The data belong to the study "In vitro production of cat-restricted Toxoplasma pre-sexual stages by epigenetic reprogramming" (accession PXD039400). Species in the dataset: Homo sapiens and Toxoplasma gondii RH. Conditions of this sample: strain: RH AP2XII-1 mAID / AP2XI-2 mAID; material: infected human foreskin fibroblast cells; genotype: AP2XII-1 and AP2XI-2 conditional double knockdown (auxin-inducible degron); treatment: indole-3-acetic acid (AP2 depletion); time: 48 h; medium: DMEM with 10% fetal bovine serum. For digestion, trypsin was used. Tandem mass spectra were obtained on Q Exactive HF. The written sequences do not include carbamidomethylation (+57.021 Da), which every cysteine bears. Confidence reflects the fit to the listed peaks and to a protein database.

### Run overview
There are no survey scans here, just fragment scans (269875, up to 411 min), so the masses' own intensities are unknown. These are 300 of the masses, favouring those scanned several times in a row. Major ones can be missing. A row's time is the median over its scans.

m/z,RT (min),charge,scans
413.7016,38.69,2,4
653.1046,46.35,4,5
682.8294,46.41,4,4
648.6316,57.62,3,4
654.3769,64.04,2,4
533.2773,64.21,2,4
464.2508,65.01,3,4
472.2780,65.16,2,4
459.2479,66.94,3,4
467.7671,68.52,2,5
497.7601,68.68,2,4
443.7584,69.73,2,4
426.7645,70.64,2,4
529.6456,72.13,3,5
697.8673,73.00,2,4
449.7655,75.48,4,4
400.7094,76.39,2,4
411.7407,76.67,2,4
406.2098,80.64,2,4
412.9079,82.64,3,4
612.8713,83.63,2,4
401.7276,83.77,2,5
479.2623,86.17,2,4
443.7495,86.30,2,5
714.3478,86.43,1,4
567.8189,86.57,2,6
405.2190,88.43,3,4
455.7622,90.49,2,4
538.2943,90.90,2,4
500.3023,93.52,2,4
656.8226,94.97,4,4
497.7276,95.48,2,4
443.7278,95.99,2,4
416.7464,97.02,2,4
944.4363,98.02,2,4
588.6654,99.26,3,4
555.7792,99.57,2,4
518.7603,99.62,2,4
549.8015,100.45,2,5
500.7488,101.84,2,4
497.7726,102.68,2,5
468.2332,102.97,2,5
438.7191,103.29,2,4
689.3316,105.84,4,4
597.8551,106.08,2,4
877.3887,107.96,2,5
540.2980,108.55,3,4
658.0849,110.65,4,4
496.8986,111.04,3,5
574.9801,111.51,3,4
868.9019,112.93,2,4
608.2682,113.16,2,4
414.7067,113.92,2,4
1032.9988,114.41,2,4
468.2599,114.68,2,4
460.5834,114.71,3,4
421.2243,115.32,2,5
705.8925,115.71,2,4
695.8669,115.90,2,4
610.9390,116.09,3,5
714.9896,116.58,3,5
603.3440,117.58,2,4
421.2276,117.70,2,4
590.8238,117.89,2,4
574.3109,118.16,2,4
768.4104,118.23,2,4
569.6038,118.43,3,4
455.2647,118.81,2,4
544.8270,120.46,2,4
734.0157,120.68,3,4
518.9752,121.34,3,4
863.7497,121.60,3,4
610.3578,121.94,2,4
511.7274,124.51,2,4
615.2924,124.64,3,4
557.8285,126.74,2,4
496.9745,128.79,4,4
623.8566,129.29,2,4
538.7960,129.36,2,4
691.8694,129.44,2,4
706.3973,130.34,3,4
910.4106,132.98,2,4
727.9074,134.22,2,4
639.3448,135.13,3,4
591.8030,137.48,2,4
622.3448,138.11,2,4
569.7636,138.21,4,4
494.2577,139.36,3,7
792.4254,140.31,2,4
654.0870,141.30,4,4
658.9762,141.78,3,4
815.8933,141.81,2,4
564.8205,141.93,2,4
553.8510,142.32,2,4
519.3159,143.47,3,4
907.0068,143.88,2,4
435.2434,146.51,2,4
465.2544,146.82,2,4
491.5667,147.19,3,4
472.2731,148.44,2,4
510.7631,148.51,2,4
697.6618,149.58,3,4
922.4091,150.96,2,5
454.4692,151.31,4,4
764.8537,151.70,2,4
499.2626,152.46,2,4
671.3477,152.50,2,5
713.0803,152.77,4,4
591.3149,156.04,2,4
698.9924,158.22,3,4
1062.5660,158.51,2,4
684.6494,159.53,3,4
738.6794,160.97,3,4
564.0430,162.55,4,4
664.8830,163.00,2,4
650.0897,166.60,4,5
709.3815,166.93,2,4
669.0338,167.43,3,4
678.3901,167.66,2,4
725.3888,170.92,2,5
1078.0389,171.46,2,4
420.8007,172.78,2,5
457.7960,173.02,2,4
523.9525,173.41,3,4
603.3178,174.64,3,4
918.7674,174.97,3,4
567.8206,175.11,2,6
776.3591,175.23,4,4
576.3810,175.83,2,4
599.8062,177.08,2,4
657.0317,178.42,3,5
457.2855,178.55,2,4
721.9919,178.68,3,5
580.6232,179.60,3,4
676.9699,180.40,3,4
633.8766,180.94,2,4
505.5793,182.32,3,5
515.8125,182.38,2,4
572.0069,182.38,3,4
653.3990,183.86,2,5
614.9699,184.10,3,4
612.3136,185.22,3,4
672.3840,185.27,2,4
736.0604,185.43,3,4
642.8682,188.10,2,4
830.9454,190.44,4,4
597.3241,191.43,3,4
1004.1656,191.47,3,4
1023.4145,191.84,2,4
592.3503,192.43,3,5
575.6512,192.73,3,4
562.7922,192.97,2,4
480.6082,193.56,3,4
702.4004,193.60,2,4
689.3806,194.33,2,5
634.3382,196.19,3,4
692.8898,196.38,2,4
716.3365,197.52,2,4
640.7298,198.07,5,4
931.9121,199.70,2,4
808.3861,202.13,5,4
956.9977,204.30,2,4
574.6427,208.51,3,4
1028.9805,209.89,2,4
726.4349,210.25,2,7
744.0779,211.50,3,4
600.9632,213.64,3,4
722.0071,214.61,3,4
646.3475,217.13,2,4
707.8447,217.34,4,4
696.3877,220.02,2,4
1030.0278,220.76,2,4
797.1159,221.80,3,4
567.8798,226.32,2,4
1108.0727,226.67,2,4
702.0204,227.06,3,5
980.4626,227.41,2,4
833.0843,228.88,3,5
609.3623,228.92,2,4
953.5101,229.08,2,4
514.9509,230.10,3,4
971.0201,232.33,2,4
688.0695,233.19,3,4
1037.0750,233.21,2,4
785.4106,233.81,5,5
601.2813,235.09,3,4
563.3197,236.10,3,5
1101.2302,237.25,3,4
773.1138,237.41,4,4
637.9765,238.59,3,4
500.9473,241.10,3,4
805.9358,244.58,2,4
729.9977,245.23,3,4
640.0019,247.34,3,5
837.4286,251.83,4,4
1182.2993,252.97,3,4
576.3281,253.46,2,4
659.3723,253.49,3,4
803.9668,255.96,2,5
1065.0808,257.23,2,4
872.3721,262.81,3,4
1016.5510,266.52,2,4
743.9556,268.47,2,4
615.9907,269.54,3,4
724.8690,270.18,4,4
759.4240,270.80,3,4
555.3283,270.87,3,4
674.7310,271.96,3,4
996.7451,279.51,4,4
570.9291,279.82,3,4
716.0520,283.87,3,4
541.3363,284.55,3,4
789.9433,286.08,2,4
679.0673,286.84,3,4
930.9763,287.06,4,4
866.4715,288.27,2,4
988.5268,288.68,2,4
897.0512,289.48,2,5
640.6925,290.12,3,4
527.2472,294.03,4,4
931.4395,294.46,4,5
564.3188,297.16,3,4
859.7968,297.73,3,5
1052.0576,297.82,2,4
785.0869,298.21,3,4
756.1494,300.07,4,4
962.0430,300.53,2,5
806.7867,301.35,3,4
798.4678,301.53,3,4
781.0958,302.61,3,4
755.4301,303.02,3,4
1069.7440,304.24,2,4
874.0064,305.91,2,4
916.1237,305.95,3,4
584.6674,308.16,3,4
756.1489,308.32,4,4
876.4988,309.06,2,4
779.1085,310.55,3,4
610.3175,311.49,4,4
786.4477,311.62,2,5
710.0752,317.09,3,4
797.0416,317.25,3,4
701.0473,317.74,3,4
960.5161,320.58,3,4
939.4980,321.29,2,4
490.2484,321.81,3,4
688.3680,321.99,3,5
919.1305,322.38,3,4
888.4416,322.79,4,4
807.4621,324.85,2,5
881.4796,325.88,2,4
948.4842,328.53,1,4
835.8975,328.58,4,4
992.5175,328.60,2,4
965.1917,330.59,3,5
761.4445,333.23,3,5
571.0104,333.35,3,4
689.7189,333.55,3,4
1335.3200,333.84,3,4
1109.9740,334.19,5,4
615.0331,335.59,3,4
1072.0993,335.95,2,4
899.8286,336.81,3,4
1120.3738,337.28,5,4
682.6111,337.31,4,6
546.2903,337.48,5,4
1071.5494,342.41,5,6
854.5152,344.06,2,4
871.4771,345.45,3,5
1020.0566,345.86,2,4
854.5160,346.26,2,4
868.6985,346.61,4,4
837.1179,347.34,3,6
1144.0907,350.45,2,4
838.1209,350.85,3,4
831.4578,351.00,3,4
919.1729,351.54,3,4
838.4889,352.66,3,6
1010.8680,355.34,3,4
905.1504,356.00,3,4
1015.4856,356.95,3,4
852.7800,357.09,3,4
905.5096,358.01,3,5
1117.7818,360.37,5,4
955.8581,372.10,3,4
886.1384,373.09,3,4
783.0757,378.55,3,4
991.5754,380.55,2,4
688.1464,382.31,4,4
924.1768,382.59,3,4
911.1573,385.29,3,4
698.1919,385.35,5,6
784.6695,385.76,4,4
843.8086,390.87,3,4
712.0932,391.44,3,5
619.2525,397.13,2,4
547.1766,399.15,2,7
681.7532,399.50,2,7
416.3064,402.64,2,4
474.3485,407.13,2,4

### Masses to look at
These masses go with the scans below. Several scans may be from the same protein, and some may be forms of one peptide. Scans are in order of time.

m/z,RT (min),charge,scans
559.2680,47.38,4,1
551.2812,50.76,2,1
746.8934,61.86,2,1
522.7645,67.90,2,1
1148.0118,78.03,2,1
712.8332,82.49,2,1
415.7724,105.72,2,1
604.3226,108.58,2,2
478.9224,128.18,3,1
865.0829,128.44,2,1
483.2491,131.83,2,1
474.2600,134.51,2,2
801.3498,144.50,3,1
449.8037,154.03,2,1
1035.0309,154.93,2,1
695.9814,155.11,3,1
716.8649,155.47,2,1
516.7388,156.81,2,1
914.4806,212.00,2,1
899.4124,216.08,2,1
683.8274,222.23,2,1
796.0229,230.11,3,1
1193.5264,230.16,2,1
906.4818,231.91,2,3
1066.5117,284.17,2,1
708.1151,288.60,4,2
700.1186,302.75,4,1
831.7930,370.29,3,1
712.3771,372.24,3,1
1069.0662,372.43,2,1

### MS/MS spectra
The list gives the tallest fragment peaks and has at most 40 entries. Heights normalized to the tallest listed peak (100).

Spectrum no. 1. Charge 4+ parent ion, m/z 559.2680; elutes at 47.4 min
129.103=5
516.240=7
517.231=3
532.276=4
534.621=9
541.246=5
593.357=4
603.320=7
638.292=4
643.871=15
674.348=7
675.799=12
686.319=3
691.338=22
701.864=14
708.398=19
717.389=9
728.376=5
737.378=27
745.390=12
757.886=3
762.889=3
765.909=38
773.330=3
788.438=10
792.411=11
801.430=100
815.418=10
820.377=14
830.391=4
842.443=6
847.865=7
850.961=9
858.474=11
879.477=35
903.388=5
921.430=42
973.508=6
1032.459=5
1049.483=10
Annotated peaks: 129.10 [y1-H2O]; 516.24 [y9-H2O++]; 675.80 [y12++]; 691.34 [y6]; 820.38 [y7]; 921.43 [y8]; 1032.46 [y18++]; 1049.48 [y9]
Candidate: VALEKDEVDGEQTESDREGK
Estimated probability: 90%
Protein: Cation-transporting ATPase, putative (BN1205_009870, B9QI36, Toxoplasma gondii)

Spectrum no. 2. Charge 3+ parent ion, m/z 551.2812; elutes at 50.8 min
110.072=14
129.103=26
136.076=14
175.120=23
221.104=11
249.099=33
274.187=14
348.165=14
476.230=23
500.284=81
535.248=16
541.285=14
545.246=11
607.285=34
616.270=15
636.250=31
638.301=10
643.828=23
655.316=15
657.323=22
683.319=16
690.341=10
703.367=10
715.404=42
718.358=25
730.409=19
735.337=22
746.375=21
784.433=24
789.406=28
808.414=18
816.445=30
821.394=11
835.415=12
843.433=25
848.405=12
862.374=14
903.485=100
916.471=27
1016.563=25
Annotated peaks: 110.07 [immonium H]; 175.12 [y1]; 221.10 [a2]; 249.10 [b2]; 274.19 [y2]; 348.17 [b3]; 476.23 [b4]; 500.28 [y4]; 636.25 [b5]; 643.83 [y11-H2O++]; 715.40 [y6]; 816.45 [y7]; 903.49 [y8]; 1016.56 [y9]
Candidate: [Gln->pyro-Glu]-QHVQCLSTSKPEVR
Estimated probability: 99%
Protein: ubiquitinyl hydrolase 1 (BN1205_025850, B9PHR9, Toxoplasma gondii)

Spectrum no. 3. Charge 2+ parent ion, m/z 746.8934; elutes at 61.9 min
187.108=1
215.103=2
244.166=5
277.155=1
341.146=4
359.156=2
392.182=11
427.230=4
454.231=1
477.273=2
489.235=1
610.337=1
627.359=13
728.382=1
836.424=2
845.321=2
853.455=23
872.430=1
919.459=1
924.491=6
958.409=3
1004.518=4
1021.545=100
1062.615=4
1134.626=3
Annotated peaks: 187.11 [a2]; 215.10 [b2]; 341.15 [b4-H2O]; 359.16 [b4]; 427.23 [y7++]; 454.23 [b5-H2O]; 610.34 [y5-NH3]; 627.36 [y5]; 836.42 [y7-NH3]; 853.46 [y7]; 924.49 [y8]; 1004.52 [y9-NH3]; 1021.55 [y9]; 1134.63 [y10]
Candidate: DVGSLPAPEPQQVR
Estimated probability: 90%
Protein: ubiquitinyl hydrolase 1 (BN1205_025850, B9PHR9, Toxoplasma gondii)

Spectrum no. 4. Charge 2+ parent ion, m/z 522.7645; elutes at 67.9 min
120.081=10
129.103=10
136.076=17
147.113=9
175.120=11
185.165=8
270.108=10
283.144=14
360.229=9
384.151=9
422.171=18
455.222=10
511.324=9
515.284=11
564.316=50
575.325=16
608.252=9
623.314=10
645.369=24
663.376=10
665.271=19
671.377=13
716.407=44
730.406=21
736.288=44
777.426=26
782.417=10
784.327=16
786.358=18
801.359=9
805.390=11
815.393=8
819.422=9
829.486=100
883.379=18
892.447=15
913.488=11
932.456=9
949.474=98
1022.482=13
Annotated peaks: 120.08 [immonium F]; 129.10 [y1-H2O]; 136.08 [immonium Y]; 147.11 [y1]; 671.38 [y5]; 782.42 [y6-NH3]; 913.49 [y7]
Candidate: MNQFYLTK
Estimated probability: 90%
Protein: ubiquitinyl hydrolase 1 (BN1205_025850, B9PHR9, Toxoplasma gondii)

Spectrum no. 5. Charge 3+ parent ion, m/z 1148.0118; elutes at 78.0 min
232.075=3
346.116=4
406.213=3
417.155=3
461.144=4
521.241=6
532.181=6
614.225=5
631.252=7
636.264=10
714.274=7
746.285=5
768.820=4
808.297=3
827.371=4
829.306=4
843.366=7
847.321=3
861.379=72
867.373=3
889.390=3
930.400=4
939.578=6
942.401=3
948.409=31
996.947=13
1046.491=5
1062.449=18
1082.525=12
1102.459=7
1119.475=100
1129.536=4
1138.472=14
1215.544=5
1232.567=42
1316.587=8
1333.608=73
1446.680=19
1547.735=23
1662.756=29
Annotated peaks: none made
Candidate: none found

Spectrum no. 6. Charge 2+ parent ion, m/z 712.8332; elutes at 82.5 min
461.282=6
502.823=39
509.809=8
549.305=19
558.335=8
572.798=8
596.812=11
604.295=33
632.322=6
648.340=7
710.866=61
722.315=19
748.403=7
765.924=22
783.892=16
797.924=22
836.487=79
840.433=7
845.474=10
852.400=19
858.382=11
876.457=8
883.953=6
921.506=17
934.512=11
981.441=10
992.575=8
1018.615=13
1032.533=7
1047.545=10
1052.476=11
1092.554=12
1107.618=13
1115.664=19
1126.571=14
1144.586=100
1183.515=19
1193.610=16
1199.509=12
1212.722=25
Annotated peaks: 549.31 [y5]; 852.40 [y8]; 981.44 [y9]; 1052.48 [y10]; 1183.52 [y11]
Candidate: QLMAEGMDPAAYK
Estimated probability: 90%
Protein: ubiquitinyl hydrolase 1 (BN1205_025850, B9PHR9, Toxoplasma gondii)

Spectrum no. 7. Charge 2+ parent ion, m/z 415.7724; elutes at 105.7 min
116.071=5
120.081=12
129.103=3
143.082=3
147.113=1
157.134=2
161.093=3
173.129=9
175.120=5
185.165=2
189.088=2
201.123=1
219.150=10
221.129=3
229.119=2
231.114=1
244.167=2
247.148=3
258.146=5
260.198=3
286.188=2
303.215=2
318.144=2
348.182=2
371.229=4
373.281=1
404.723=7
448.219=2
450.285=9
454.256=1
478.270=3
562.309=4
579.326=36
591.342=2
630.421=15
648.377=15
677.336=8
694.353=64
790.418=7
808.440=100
Annotated peaks: 129.10 [y1-H2O]; 147.11 [y1]; 173.13 [a2]; 201.12 [b2]; 258.15 [b3]; 260.20 [y2]; 371.23 [b4]; 630.42 [y6]
Candidate: TVGLLSIK
Estimated probability: 75%
Close rivals: VTLEKLK (confidence 5%)
Protein: Uncharacterized protein (TGVEG_281040, V4YIB0, Toxoplasma gondii), if the peptide is right

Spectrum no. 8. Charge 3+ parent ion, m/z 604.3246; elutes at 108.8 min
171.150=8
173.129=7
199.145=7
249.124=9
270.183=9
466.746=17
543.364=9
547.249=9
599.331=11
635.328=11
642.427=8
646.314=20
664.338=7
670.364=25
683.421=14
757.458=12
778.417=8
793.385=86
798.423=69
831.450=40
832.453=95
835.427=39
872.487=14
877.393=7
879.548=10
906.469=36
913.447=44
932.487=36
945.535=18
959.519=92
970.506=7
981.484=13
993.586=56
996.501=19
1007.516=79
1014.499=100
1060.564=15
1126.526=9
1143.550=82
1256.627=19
Annotated peaks: 171.15 [a2]; 199.15 [b2]; 270.18 [b3]; 599.33 [y5]; 664.34 [y13++]; 670.36 [y6]; 798.42 [y8]; 913.45 [y9]; 996.50 [y10-H2O]; 1014.50 [y10]; 1126.53 [y11-NH3]; 1143.55 [y11]; 1256.63 [y12]
Candidate: VVAITALETDGAASHLSR
Estimated probability: 90%
Protein: Ribosome production factor 2 homolog (BN1205_023120, B9PGI1, Toxoplasma gondii)
Likely also present: SITLFVQEDR (2+, m/z 604.32): 547.25 [y4]; 646.31 [y5]; 793.39 [y6]; 906.47 [y7]; 1007.52 [y8]

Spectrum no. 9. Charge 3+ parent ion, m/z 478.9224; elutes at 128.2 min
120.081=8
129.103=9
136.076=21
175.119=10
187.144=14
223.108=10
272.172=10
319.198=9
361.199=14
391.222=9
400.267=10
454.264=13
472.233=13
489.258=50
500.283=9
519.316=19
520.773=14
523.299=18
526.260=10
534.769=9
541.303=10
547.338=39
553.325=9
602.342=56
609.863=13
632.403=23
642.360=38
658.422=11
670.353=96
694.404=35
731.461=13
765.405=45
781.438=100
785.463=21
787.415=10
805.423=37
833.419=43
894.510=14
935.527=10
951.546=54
Annotated peaks: 136.08 [immonium Y]; 175.12 [y1]; 361.20 [y2]; 472.23 [y3-NH3]; 489.26 [y3]; 523.30 [b5-H2O]; 602.34 [y4]; 642.36 [a6]; 670.35 [b6]; 765.41 [y5]; 805.42 [a7]; 833.42 [b7]
Candidate: SRPLSEYLQWR
Estimated probability: 99%
Protein: Cation-transporting ATPase, putative (BN1205_009870, B9QI36, Toxoplasma gondii)

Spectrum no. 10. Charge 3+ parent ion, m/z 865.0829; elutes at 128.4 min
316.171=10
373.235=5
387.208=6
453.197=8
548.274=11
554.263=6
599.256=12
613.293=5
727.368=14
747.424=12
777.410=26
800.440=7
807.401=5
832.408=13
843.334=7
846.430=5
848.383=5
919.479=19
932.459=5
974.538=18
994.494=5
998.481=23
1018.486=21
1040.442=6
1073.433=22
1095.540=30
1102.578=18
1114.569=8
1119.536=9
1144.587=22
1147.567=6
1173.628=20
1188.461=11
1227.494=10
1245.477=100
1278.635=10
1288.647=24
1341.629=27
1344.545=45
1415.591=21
Annotated peaks: 747.42 [y6]; 777.41 [y14++]; 974.54 [y8]; 994.49 [y18-H2O++]; 1040.44 [b9]; 1173.63 [y10]; 1288.65 [y11]
Candidate: QEMQAPPEEPPADAQNICTIVVR
Estimated probability: 60%
Protein: ubiquitinyl hydrolase 1 (BN1205_025850, B9PHR9, Toxoplasma gondii), if the peptide is right

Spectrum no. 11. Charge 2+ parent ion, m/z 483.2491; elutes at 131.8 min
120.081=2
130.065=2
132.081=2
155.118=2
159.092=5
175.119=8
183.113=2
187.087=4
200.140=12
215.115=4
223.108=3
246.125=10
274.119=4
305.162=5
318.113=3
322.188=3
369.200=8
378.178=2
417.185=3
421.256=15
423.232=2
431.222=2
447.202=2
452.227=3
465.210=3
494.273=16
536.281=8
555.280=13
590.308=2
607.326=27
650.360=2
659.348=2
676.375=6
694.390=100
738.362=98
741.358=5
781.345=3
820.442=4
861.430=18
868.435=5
Annotated peaks: 120.08 [immonium F]; 175.12 [y1]; 200.14 [a2]; 305.16 [y2-NH3]; 318.11 [internal MAD]; 322.19 [y2]; 421.26 [y3]; 536.28 [y4]; 607.33 [y5]; 738.36 [y6]
Candidate: NIMADVFR
Estimated probability: 99%
Protein: Ribosome production factor 2 homolog (BN1205_023120, B9PGI1, Toxoplasma gondii)

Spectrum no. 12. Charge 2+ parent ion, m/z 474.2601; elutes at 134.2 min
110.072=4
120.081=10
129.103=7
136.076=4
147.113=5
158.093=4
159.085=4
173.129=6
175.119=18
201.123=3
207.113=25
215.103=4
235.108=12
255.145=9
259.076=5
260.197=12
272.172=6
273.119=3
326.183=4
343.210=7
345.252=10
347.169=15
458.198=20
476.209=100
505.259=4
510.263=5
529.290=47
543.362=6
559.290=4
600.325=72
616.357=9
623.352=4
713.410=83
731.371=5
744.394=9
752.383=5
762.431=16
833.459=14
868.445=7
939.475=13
Annotated peaks: 120.08 [immonium F]; 158.09 [y1-NH3]; 175.12 [y1]; 207.11 [a2]; 235.11 [b2]; 255.15 [y2-NH3]; 272.17 [y2]; 326.18 [y3-NH3]; 343.21 [y3]; 529.29 [y4]; 600.33 [y5]; 713.41 [y6]
Candidate: SFLAWAPR
Estimated probability: 99%
Protein: ubiquitinyl hydrolase 1 (BN1205_025850, B9PHR9, Toxoplasma gondii)

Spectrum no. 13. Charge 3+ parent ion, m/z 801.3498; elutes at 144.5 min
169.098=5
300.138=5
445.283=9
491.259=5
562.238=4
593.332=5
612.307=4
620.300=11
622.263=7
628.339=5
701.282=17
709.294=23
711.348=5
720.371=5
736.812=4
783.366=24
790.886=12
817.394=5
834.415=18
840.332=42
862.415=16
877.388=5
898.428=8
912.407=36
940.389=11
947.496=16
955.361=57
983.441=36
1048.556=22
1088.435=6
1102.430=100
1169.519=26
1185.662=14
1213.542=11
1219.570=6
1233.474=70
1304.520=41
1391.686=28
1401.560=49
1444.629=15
Annotated peaks: 491.26 [y4]; 620.30 [y5]; 736.81 [b12-H2O++]; 783.37 [y6]; 912.41 [y7]; 940.39 [b8-H2O]; 983.44 [y8]; 1088.44 [b9-NH3]; 1169.52 [y9]; 1444.63 [y11]
Candidate: QTDTM[Oxidation]EHVFQWAEYETSQR
Estimated probability: 90%
Protein: ubiquitinyl hydrolase 1 (BN1205_025850, B9PHR9, Toxoplasma gondii)
Likely also present: SLPAMFDMSTGECR (2+, m/z 801.35): 622.26 [y5]; 709.29 [y6]; 840.33 [y7]; 955.36 [y8]; 1102.43 [y9]; 1233.47 [y10]; 1401.56 [y12]

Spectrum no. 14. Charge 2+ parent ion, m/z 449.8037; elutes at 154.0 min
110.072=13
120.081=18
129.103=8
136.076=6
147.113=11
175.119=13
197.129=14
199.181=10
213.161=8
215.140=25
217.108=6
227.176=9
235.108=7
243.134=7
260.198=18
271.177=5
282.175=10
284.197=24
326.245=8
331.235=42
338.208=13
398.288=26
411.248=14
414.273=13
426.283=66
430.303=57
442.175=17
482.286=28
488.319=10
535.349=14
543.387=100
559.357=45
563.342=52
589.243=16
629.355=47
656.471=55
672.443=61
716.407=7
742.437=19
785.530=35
Annotated peaks: 129.10 [y1-H2O]; 147.11 [y1]; 215.14 [a2]; 243.13 [b2]; 260.20 [y2]; 284.20 [internal LVA]; 326.25 [internal ILV]; 331.24 [y3]; 338.21 [b3-H2O]; 430.30 [y4]; 543.39 [y5]; 656.47 [y6]
Candidate: ELILVALK
Estimated probability: 99%
Protein: Cation-transporting ATPase, putative (BN1205_009870, B9QI36, Toxoplasma gondii)
Likely also present: RAVVHLLASILR (3+, m/z 449.96): 175.12 [y1]; 426.28 [b4]; 488.32 [y4]; 559.36 [y5]; 563.34 [b5]; 672.44 [y6]; 785.53 [y7]

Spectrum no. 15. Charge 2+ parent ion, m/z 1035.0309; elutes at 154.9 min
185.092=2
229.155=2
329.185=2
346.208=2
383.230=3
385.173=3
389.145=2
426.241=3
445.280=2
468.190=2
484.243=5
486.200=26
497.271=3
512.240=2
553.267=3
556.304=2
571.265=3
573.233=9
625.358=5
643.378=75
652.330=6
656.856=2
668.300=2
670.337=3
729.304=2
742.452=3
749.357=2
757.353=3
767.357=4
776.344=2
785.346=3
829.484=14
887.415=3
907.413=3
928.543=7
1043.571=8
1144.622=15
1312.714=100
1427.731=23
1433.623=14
Annotated peaks: 185.09 [internal SP]; 329.19 [y3-NH3]; 346.21 [y3]; 383.23 [internal VSVP]; 385.17 [internal DPAT]; 389.15 [internal SWD]; 445.28 [y4]; 484.24 [internal PATDV]; 486.20 [internal PSWD]; 497.27 [internal PTVQA]; 625.36 [y6-H2O]; 643.38 [y6]; 656.86 [y13++]; 742.45 [y7]; 757.35 [b7]; 829.48 [y8]; 907.41 [b9-H2O]; 928.54 [y9]; 1043.57 [y10]; 1144.62 [y11]; 1312.71 [y13]; 1427.73 [y14]
Candidate: ALSPSWDPATDVSVPTVQAK
Estimated probability: 99%
Protein: Cation-transporting ATPase, putative (BN1205_009870, B9QI36, Toxoplasma gondii)

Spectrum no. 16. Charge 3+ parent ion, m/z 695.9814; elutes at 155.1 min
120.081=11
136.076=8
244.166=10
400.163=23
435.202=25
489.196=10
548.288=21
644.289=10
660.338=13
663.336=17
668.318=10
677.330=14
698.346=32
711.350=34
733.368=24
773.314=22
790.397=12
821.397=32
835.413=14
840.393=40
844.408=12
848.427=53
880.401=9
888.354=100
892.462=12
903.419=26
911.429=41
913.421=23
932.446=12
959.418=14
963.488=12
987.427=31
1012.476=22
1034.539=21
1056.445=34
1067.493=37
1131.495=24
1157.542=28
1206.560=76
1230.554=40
Annotated peaks: 120.08 [immonium F]; 136.08 [immonium Y]; 400.16 [b3]; 435.20 [y3]; 489.20 [internal PFED]; 548.29 [y4]; 644.29 [b5]; 711.35 [y5]; 840.39 [y6]; 888.35 [b7]; 903.42 [y15-H2O++]; 911.43 [y7]; 987.43 [b8]; 1012.48 [y8]; 1056.45 [b9-H2O]
Candidate: DFHPFEDVSTAEYLCQK
Estimated probability: 99%
Protein: Ribosome production factor 2 homolog (BN1205_023120, B9PGI1, Toxoplasma gondii)

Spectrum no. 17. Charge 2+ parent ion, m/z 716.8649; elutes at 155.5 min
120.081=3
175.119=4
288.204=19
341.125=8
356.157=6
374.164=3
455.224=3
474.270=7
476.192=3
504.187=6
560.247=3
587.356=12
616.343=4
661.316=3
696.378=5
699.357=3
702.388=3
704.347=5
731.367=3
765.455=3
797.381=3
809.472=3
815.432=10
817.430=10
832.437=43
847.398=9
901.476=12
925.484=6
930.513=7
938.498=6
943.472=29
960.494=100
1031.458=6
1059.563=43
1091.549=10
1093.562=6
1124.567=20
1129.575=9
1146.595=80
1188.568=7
Annotated peaks: 175.12 [y1]; 288.20 [y2]; 356.16 [b4-H2O]; 374.16 [b4]; 455.22 [b5-H2O]; 474.27 [y4]; 587.36 [y5]; 832.44 [y7]; 943.47 [y8-NH3]; 960.49 [y8]; 1059.56 [y9]; 1129.58 [y10-NH3]; 1146.60 [y10]
Candidate: ASQSVQNMLADLR
Estimated probability: 99%
Protein: Ribosome production factor 2 homolog (BN1205_023120, B9PGI1, Toxoplasma gondii)

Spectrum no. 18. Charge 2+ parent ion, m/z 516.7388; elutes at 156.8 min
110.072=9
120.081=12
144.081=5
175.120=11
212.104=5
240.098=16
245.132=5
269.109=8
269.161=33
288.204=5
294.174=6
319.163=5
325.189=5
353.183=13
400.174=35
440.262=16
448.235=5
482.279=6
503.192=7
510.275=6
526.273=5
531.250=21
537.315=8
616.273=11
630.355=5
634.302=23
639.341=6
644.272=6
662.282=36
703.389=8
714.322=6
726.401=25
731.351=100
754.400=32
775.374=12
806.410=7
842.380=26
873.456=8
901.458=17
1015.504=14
Annotated peaks: 110.07 [immonium H]; 240.10 [b2-H2O]; 269.16 [y2]; 353.18 [b3-H2O]; 531.25 [y4]; 662.28 [y5]; 775.37 [y6]
Candidate: EQLMMMHL
Estimated probability: 90%
Protein: ubiquitinyl hydrolase 1 (BN1205_025850, B9PHR9, Toxoplasma gondii)

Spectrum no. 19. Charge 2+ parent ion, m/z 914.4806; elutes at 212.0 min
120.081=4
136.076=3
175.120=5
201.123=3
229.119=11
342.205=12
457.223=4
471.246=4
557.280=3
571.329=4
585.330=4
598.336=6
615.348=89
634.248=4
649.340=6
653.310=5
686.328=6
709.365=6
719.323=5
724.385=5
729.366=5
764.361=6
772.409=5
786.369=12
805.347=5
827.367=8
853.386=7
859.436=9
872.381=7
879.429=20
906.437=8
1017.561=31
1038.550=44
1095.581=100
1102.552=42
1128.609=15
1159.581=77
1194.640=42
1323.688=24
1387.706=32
Annotated peaks: 175.12 [y1]; 201.12 [a2]; 229.12 [b2]; 342.21 [b3]; 471.25 [internal ELVE]; 649.34 [y5]; 764.36 [y6]; 859.44 [y7-H2O]; 1095.58 [y10-CH4SO]; 1102.55 [y9]; 1159.58 [y10]; 1323.69 [y12-CH4SO]; 1387.71 [y12]
Candidate: VELVEVGPQIDM[Oxidation]VLDR
Estimated probability: 99%
Protein: Ribosome production factor 2 homolog (BN1205_023120, B9PGI1, Toxoplasma gondii)

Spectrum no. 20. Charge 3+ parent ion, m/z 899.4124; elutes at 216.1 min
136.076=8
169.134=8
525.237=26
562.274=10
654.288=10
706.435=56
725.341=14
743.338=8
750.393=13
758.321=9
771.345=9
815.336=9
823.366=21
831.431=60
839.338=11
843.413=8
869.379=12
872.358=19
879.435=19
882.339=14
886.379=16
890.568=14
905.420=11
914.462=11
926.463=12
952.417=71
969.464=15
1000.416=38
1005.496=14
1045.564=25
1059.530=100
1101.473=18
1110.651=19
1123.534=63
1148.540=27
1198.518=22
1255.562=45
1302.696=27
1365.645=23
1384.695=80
Annotated peaks: 136.08 [immonium Y]; 839.34 [y7]; 886.38 [b7]; 1000.42 [b8]; 1101.47 [y9]; 1198.52 [y10]; 1255.56 [y11]
Candidate: MCALHCINSLLQGPVYDETEMSK
Estimated probability: 90%
Protein: ubiquitinyl hydrolase 1 (BN1205_025850, B9PHR9, Toxoplasma gondii)

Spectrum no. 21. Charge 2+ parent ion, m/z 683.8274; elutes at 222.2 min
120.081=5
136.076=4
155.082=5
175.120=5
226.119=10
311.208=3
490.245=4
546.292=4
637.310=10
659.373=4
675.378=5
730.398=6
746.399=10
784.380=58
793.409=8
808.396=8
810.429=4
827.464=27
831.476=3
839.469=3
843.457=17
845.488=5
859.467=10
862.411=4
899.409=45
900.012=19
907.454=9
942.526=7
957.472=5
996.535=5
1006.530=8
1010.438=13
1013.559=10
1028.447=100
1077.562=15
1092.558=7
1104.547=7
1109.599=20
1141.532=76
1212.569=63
Annotated peaks: 120.08 [immonium F]; 155.08 [b2]; 175.12 [y1]; 226.12 [b3]; 490.25 [y3]; 637.31 [y4]; 784.38 [y5]; 899.41 [y6]; 1010.44 [y7-H2O]; 1028.45 [y7]; 1141.53 [y8]; 1212.57 [y9]
Candidate: GPALEDFFWER
Estimated probability: 99%
Protein: Cation-transporting ATPase, putative (BN1205_009870, B9QI36, Toxoplasma gondii)

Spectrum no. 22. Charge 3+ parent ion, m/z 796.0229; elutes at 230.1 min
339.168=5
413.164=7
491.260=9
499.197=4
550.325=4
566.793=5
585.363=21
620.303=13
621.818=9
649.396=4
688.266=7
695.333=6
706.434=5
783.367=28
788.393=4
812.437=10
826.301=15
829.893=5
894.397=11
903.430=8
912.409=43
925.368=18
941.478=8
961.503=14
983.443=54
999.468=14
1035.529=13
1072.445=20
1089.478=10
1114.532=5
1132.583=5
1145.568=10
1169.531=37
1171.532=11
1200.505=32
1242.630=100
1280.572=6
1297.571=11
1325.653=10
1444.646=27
Relative to scan 13, this peptide measures about 15.98 Da lighter. Shared peaks include that scan's y4, y5, y6, y7, y8, y9 and y11.
Annotated peaks: 413.16 [b7-H2O++]; 491.26 [y4]; 499.20 [internal TMEH]; 620.30 [y5]; 688.27 [b6-H2O]; 783.37 [y6]; 826.30 [b7-NH3]; 894.40 [y7-H2O]; 912.41 [y7]; 925.37 [b8-NH3]; 983.44 [y8]; 1072.45 [b9-NH3]; 1089.48 [b9]; 1169.53 [y9]; 1200.51 [b10-NH3]; 1280.57 [y10-NH3]; 1297.57 [y10]; 1444.65 [y11]
Candidate: QTDTMEHVFQWAEYETSQR
Estimated probability: 90%
Protein: ubiquitinyl hydrolase 1 (BN1205_025850, B9PHR9, Toxoplasma gondii)

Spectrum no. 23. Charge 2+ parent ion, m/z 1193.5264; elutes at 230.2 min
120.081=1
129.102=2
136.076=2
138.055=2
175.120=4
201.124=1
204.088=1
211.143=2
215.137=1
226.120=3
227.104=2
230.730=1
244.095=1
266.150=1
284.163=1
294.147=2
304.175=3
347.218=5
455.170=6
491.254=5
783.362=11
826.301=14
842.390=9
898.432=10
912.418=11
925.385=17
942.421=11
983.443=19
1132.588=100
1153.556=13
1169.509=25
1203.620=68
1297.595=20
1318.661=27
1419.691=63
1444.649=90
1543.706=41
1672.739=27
The same neutral mass as scan 22, in a different charge state and at about the same time. Shared peaks include that scan's y4, y6, y7, y8, y9, y10 and y11.
Annotated peaks: 120.08 [immonium F]; 136.08 [immonium Y]; 175.12 [y1]; 491.25 [y4]; 783.36 [y6]; 826.30 [b7-NH3]; 912.42 [y7]; 925.39 [b8-NH3]; 983.44 [y8]; 1169.51 [y9]; 1297.60 [y10]; 1444.65 [y11]; 1543.71 [y12]
Candidate: QTDTMEHVFQWAEYETSQR
Estimated probability: 99%
Protein: ubiquitinyl hydrolase 1 (BN1205_025850, B9PHR9, Toxoplasma gondii)

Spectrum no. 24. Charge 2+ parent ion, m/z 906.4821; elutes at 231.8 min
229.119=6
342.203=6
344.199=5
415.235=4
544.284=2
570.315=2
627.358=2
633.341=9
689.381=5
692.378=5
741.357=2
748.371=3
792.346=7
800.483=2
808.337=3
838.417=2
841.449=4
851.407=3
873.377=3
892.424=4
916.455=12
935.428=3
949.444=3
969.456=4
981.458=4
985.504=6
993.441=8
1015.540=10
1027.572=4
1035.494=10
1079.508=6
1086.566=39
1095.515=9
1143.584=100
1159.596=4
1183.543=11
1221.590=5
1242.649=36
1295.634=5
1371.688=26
Relative to scan 19, this peptide measures about 16.00 Da lighter. Recurring here: scan 19's b2 and b3. Moved by the same mass: scan 19's y5 to 633.34, y6 to 748.37, y9 to 1086.57, y10 to 1143.58, y12 to 1371.69.
Annotated peaks: 229.12 [b2]; 342.20 [b3]; 344.20 [internal MVL]; 570.32 [b5]; 633.34 [y5]; 748.37 [y6]; 1086.57 [y9]; 1143.58 [y10]; 1242.65 [y11]; 1371.69 [y12]
Candidate: VELVEVGPQIDMVLDR
Estimated probability: 99%
Protein: Ribosome production factor 2 homolog (BN1205_023120, B9PGI1, Toxoplasma gondii)

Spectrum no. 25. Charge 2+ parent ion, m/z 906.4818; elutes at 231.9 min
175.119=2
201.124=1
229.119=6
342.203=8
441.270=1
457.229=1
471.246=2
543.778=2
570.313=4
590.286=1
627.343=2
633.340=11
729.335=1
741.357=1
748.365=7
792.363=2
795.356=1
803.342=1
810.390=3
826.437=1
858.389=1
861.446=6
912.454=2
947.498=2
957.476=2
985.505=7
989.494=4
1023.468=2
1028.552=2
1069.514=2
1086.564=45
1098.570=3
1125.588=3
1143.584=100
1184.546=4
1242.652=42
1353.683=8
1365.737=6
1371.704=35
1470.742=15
Same precursor as scan 24 and at about the same time. Shared peaks include scan 24's b3, b5, y5, y6, y9, y10, y11 and y12.
Annotated peaks: 175.12 [y1]; 201.12 [a2]; 229.12 [b2]; 342.20 [b3]; 441.27 [b4]; 471.25 [internal ELVE]; 543.78 [y9++]; 570.31 [b5]; 633.34 [y5]; 748.37 [y6]; 861.45 [y7]; 1086.56 [y9]; 1143.58 [y10]; 1242.65 [y11]; 1353.68 [y12-H2O]; 1371.70 [y12]
Candidate: VELVEVGPQIDMVLDR
Estimated probability: 99%
Protein: Ribosome production factor 2 homolog (BN1205_023120, B9PGI1, Toxoplasma gondii)

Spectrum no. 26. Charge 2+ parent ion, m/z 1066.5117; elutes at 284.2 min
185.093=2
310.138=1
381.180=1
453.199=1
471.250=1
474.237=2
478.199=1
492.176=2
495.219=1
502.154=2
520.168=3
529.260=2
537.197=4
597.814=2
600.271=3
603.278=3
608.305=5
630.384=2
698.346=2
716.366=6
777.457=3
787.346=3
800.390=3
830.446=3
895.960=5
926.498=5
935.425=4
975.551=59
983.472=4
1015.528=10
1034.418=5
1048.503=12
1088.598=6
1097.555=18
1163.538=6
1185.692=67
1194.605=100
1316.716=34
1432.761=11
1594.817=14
Annotated peaks: 474.24 [internal PTFQ]; 520.17 [b5-NH3]; 537.20 [b5]; 603.28 [internal PTFQE]; 630.38 [y5]; 716.37 [internal PTFQEL]; 777.46 [y6]; 975.55 [y8]; 1185.69 [y10]; 1316.72 [y11]; 1594.82 [y13]
Candidate: YGSNDYDMPIPTFQELLK selected as M+1
Estimated probability: 90%
Protein: Cation-transporting ATPase, putative (BN1205_009870, B9QI36, Toxoplasma gondii)

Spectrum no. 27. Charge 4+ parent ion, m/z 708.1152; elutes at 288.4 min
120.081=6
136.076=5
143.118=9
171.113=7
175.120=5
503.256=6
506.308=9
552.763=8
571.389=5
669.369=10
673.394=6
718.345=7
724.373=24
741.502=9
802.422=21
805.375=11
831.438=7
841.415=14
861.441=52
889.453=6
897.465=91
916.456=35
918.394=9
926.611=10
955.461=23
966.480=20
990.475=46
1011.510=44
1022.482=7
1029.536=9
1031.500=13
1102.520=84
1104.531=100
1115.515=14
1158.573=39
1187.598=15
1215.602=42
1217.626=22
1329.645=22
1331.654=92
Annotated peaks: 120.08 [immonium F]; 143.12 [a2]; 171.11 [b2]; 175.12 [y1]; 506.31 [y4]; 552.76 [y8++]; 724.37 [y5]; 861.44 [y6]; 990.48 [y7]; 1104.53 [y8]; 1217.63 [y9]; 1331.65 [y10]
Candidate: AVLADPSREEGFILNLNEHW[Dioxidation]FAIR
Estimated probability: 40%
Protein: ubiquitinyl hydrolase 1 (BN1205_025850, B9PHR9, Toxoplasma gondii), if the peptide is right

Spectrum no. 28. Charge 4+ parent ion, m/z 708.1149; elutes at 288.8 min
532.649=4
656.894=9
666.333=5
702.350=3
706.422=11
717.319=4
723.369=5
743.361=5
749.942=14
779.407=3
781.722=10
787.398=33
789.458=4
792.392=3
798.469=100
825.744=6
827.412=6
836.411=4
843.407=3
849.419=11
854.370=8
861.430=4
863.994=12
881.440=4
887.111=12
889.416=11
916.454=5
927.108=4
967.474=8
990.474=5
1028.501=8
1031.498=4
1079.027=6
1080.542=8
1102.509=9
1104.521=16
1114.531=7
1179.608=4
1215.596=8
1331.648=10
Annotated peaks: 666.33 [y10++]; 779.41 [y12++]; 787.40 [y19+++]; 825.74 [y20+++]; 849.42 [y21+++]; 861.43 [y6]; 881.44 [y14++]; 887.11 [y22+++]; 990.47 [y7]; 1104.52 [y8]; 1331.65 [y10]
Candidate: AVLADPSREEGFILNLNEHW[Dioxidation]FAIR
Estimated probability: 35%
Protein: ubiquitinyl hydrolase 1 (BN1205_025850, B9PHR9, Toxoplasma gondii), if the peptide is right

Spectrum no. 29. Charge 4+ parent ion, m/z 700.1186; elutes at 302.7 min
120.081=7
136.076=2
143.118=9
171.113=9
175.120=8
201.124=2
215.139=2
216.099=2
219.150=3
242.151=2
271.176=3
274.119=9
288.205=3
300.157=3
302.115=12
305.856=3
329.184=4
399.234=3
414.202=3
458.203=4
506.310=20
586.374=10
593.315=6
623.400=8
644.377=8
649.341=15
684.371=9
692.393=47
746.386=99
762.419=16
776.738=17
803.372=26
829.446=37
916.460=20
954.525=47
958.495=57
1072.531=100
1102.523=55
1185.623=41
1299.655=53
Annotated peaks: 120.08 [immonium F]; 143.12 [a2]; 171.11 [b2]; 175.12 [y1]; 271.18 [y2-NH3]; 288.21 [y2]; 300.16 [internal LAD]; 506.31 [y4]; 593.32 [y9++]; 692.39 [y5]; 776.74 [y19+++]; 829.45 [y6]; 958.50 [y7]; 1072.53 [y8]; 1185.62 [y9]; 1299.66 [y10]
Candidate: AVLADPSREEGFILNLNEHWFAIR
Estimated probability: 90%
Protein: ubiquitinyl hydrolase 1 (BN1205_025850, B9PHR9, Toxoplasma gondii)

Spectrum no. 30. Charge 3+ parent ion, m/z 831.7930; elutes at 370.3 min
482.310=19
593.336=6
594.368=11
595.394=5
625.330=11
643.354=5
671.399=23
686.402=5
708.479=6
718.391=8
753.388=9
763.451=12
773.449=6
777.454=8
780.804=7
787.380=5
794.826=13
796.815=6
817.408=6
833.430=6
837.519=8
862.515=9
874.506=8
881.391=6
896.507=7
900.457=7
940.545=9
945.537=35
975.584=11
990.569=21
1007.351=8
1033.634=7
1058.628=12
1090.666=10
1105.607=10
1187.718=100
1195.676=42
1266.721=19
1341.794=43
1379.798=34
Annotated peaks: 773.45 [y7]; 874.51 [y8]; 896.51 [y17++]; 945.54 [y9]; 990.57 [y19++]; 1058.63 [y10]; 1105.61 [y21++]; 1195.68 [y11]; 1266.72 [y12]; 1379.80 [y13]
Candidate: SVPTETSLEAVLAHIATSDLLLGR
Estimated probability: 90%
Protein: Uncharacterized protein (TGRH88_072060, A0A7J6K4H8, Toxoplasma gondii)

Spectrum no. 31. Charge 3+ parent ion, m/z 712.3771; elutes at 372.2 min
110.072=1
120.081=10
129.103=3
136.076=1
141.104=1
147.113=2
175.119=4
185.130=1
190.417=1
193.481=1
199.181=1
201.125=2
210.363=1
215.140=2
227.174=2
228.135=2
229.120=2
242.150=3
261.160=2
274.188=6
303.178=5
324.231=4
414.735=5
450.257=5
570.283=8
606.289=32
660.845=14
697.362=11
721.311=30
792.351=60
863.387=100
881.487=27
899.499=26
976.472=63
Annotated peaks: 120.08 [immonium F]; 175.12 [y1]; 185.13 [internal LA]; 199.18 [internal LL-CO]; 227.17 [internal LL]; 261.16 [internal FL]; 303.18 [y2]; 324.23 [internal PLL]; 606.29 [y5]; 697.36 [b6-H2O]; 721.31 [y6]; 792.35 [y7]; 863.39 [y8]; 881.49 [b8-H2O]; 899.50 [b8]; 976.47 [y9]
Candidate: QQTFPLLAFLLAADSSEQR
Estimated probability: 90%
Protein: Cation-transporting ATPase, putative (BN1205_009870, B9QI36, Toxoplasma gondii)

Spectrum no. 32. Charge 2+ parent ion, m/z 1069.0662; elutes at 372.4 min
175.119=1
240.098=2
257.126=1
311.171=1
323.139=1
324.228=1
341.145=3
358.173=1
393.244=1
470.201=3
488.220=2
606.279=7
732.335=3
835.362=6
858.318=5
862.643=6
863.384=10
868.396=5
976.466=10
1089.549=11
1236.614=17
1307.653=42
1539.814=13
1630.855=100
Annotated peaks: 175.12 [y1]; 240.10 [b2-NH3]; 257.13 [b2]; 324.23 [internal PLL]; 341.15 [b3-NH3]; 358.17 [b3]; 488.22 [b4-NH3]; 606.28 [y5]; 863.38 [y8]; 976.47 [y9]; 1089.55 [y10]; 1236.61 [y11]; 1307.65 [y12]; 1630.86 [y15]
Candidate: QQTFPLLAFLLAADSSEQR selected as M+2
Estimated probability: 99%
Protein: Cation-transporting ATPase, putative (BN1205_009870, B9QI36, Toxoplasma gondii)

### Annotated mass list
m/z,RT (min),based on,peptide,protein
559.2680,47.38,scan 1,VALEKDEVDGEQTESDREGK,"Cation-transporting ATPase, putative (B9QI36)"
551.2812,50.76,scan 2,[Gln->pyro-Glu]-QHVQCLSTSKPEVR,ubiquitinyl hydrolase 1 (B9PHR9)
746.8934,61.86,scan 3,DVGSLPAPEPQQVR,ubiquitinyl hydrolase 1 (B9PHR9)
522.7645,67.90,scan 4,MNQFYLTK,ubiquitinyl hydrolase 1 (B9PHR9)
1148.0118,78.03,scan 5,unassigned,-
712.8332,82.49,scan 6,QLMAEGMDPAAYK,ubiquitinyl hydrolase 1 (B9PHR9)
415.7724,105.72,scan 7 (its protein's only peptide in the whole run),TVGLLSIK (uncertain),"Uncharacterized protein (V4YIB0), if the peptide is right (rests on one peptide)"
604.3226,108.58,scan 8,VVAITALETDGAASHLSR,Ribosome production factor 2 homolog (B9PGI1)
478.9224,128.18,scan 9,SRPLSEYLQWR,"Cation-transporting ATPase, putative (B9QI36)"
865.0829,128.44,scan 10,QEMQAPPEEPPADAQNICTIVVR (uncertain),"ubiquitinyl hydrolase 1 (B9PHR9), if the peptide is right"
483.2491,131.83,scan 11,NIMADVFR,Ribosome production factor 2 homolog (B9PGI1)
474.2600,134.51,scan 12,SFLAWAPR,ubiquitinyl hydrolase 1 (B9PHR9)
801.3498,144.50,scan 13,QTDTM[Oxidation]EHVFQWAEYETSQR,ubiquitinyl hydrolase 1 (B9PHR9)
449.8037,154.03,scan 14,ELILVALK,"Cation-transporting ATPase, putative (B9QI36)"
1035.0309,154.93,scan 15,ALSPSWDPATDVSVPTVQAK,"Cation-transporting ATPase, putative (B9QI36)"
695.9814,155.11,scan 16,DFHPFEDVSTAEYLCQK,Ribosome production factor 2 homolog (B9PGI1)
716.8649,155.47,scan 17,ASQSVQNMLADLR,Ribosome production factor 2 homolog (B9PGI1)
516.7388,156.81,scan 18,EQLMMMHL,ubiquitinyl hydrolase 1 (B9PHR9)
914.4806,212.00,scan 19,VELVEVGPQIDM[Oxidation]VLDR,Ribosome production factor 2 homolog (B9PGI1)
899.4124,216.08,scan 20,MCALHCINSLLQGPVYDETEMSK,ubiquitinyl hydrolase 1 (B9PHR9)
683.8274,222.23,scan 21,GPALEDFFWER,"Cation-transporting ATPase, putative (B9QI36)"
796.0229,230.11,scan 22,QTDTMEHVFQWAEYETSQR,ubiquitinyl hydrolase 1 (B9PHR9)
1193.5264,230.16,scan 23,QTDTMEHVFQWAEYETSQR,ubiquitinyl hydrolase 1 (B9PHR9)
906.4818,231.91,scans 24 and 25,VELVEVGPQIDMVLDR,Ribosome production factor 2 homolog (B9PGI1)
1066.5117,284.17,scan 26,YGSNDYDMPIPTFQELLK selected as M+1,"Cation-transporting ATPase, putative (B9QI36)"
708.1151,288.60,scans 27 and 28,AVLADPSREEGFILNLNEHW[Dioxidation]FAIR (only a guess),"ubiquitinyl hydrolase 1 (B9PHR9), if the peptide is right"
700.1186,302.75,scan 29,AVLADPSREEGFILNLNEHWFAIR,ubiquitinyl hydrolase 1 (B9PHR9)
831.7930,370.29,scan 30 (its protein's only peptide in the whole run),SVPTETSLEAVLAHIATSDLLLGR,Uncharacterized protein (A0A7J6K4H8) (rests on one peptide)
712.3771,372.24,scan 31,QQTFPLLAFLLAADSSEQR,"Cation-transporting ATPase, putative (B9QI36)"
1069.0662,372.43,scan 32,QQTFPLLAFLLAADSSEQR selected as M+2,"Cation-transporting ATPase, putative (B9QI36)"

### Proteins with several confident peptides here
- Scans 1, 9, 14, 15, 21, 26, 31 and 32: 7 peptides of Cation-transporting ATPase, putative (BN1205_009870, B9QI36, Toxoplasma gondii). These scans cover residues 252-262, 305-342, 467-486, 1009-1019, 1023-1041 and 1112-1119 of its 1484 residues.
- Scans 2, 3, 4, 6, 12, 13, 18, 20, 22, 23 and 29: 9 peptides of ubiquitinyl hydrolase 1 (BN1205_025850, B9PHR9, Toxoplasma gondii). These scans cover residues 23-45, 56-68, 96-133, 177-198, 231-238, 334-352 and 405-412 of its 412 residues. Scans 10, 27 and 28 may belong here too.
- Scans 8, 11, 16, 17, 19, 24 and 25: 5 peptides of Ribosome production factor 2 homolog (BN1205_023120, B9PGI1, Toxoplasma gondii). These scans cover residues 46-58, 75-91, 169-176, 201-218 and 292-307 of its 401 residues.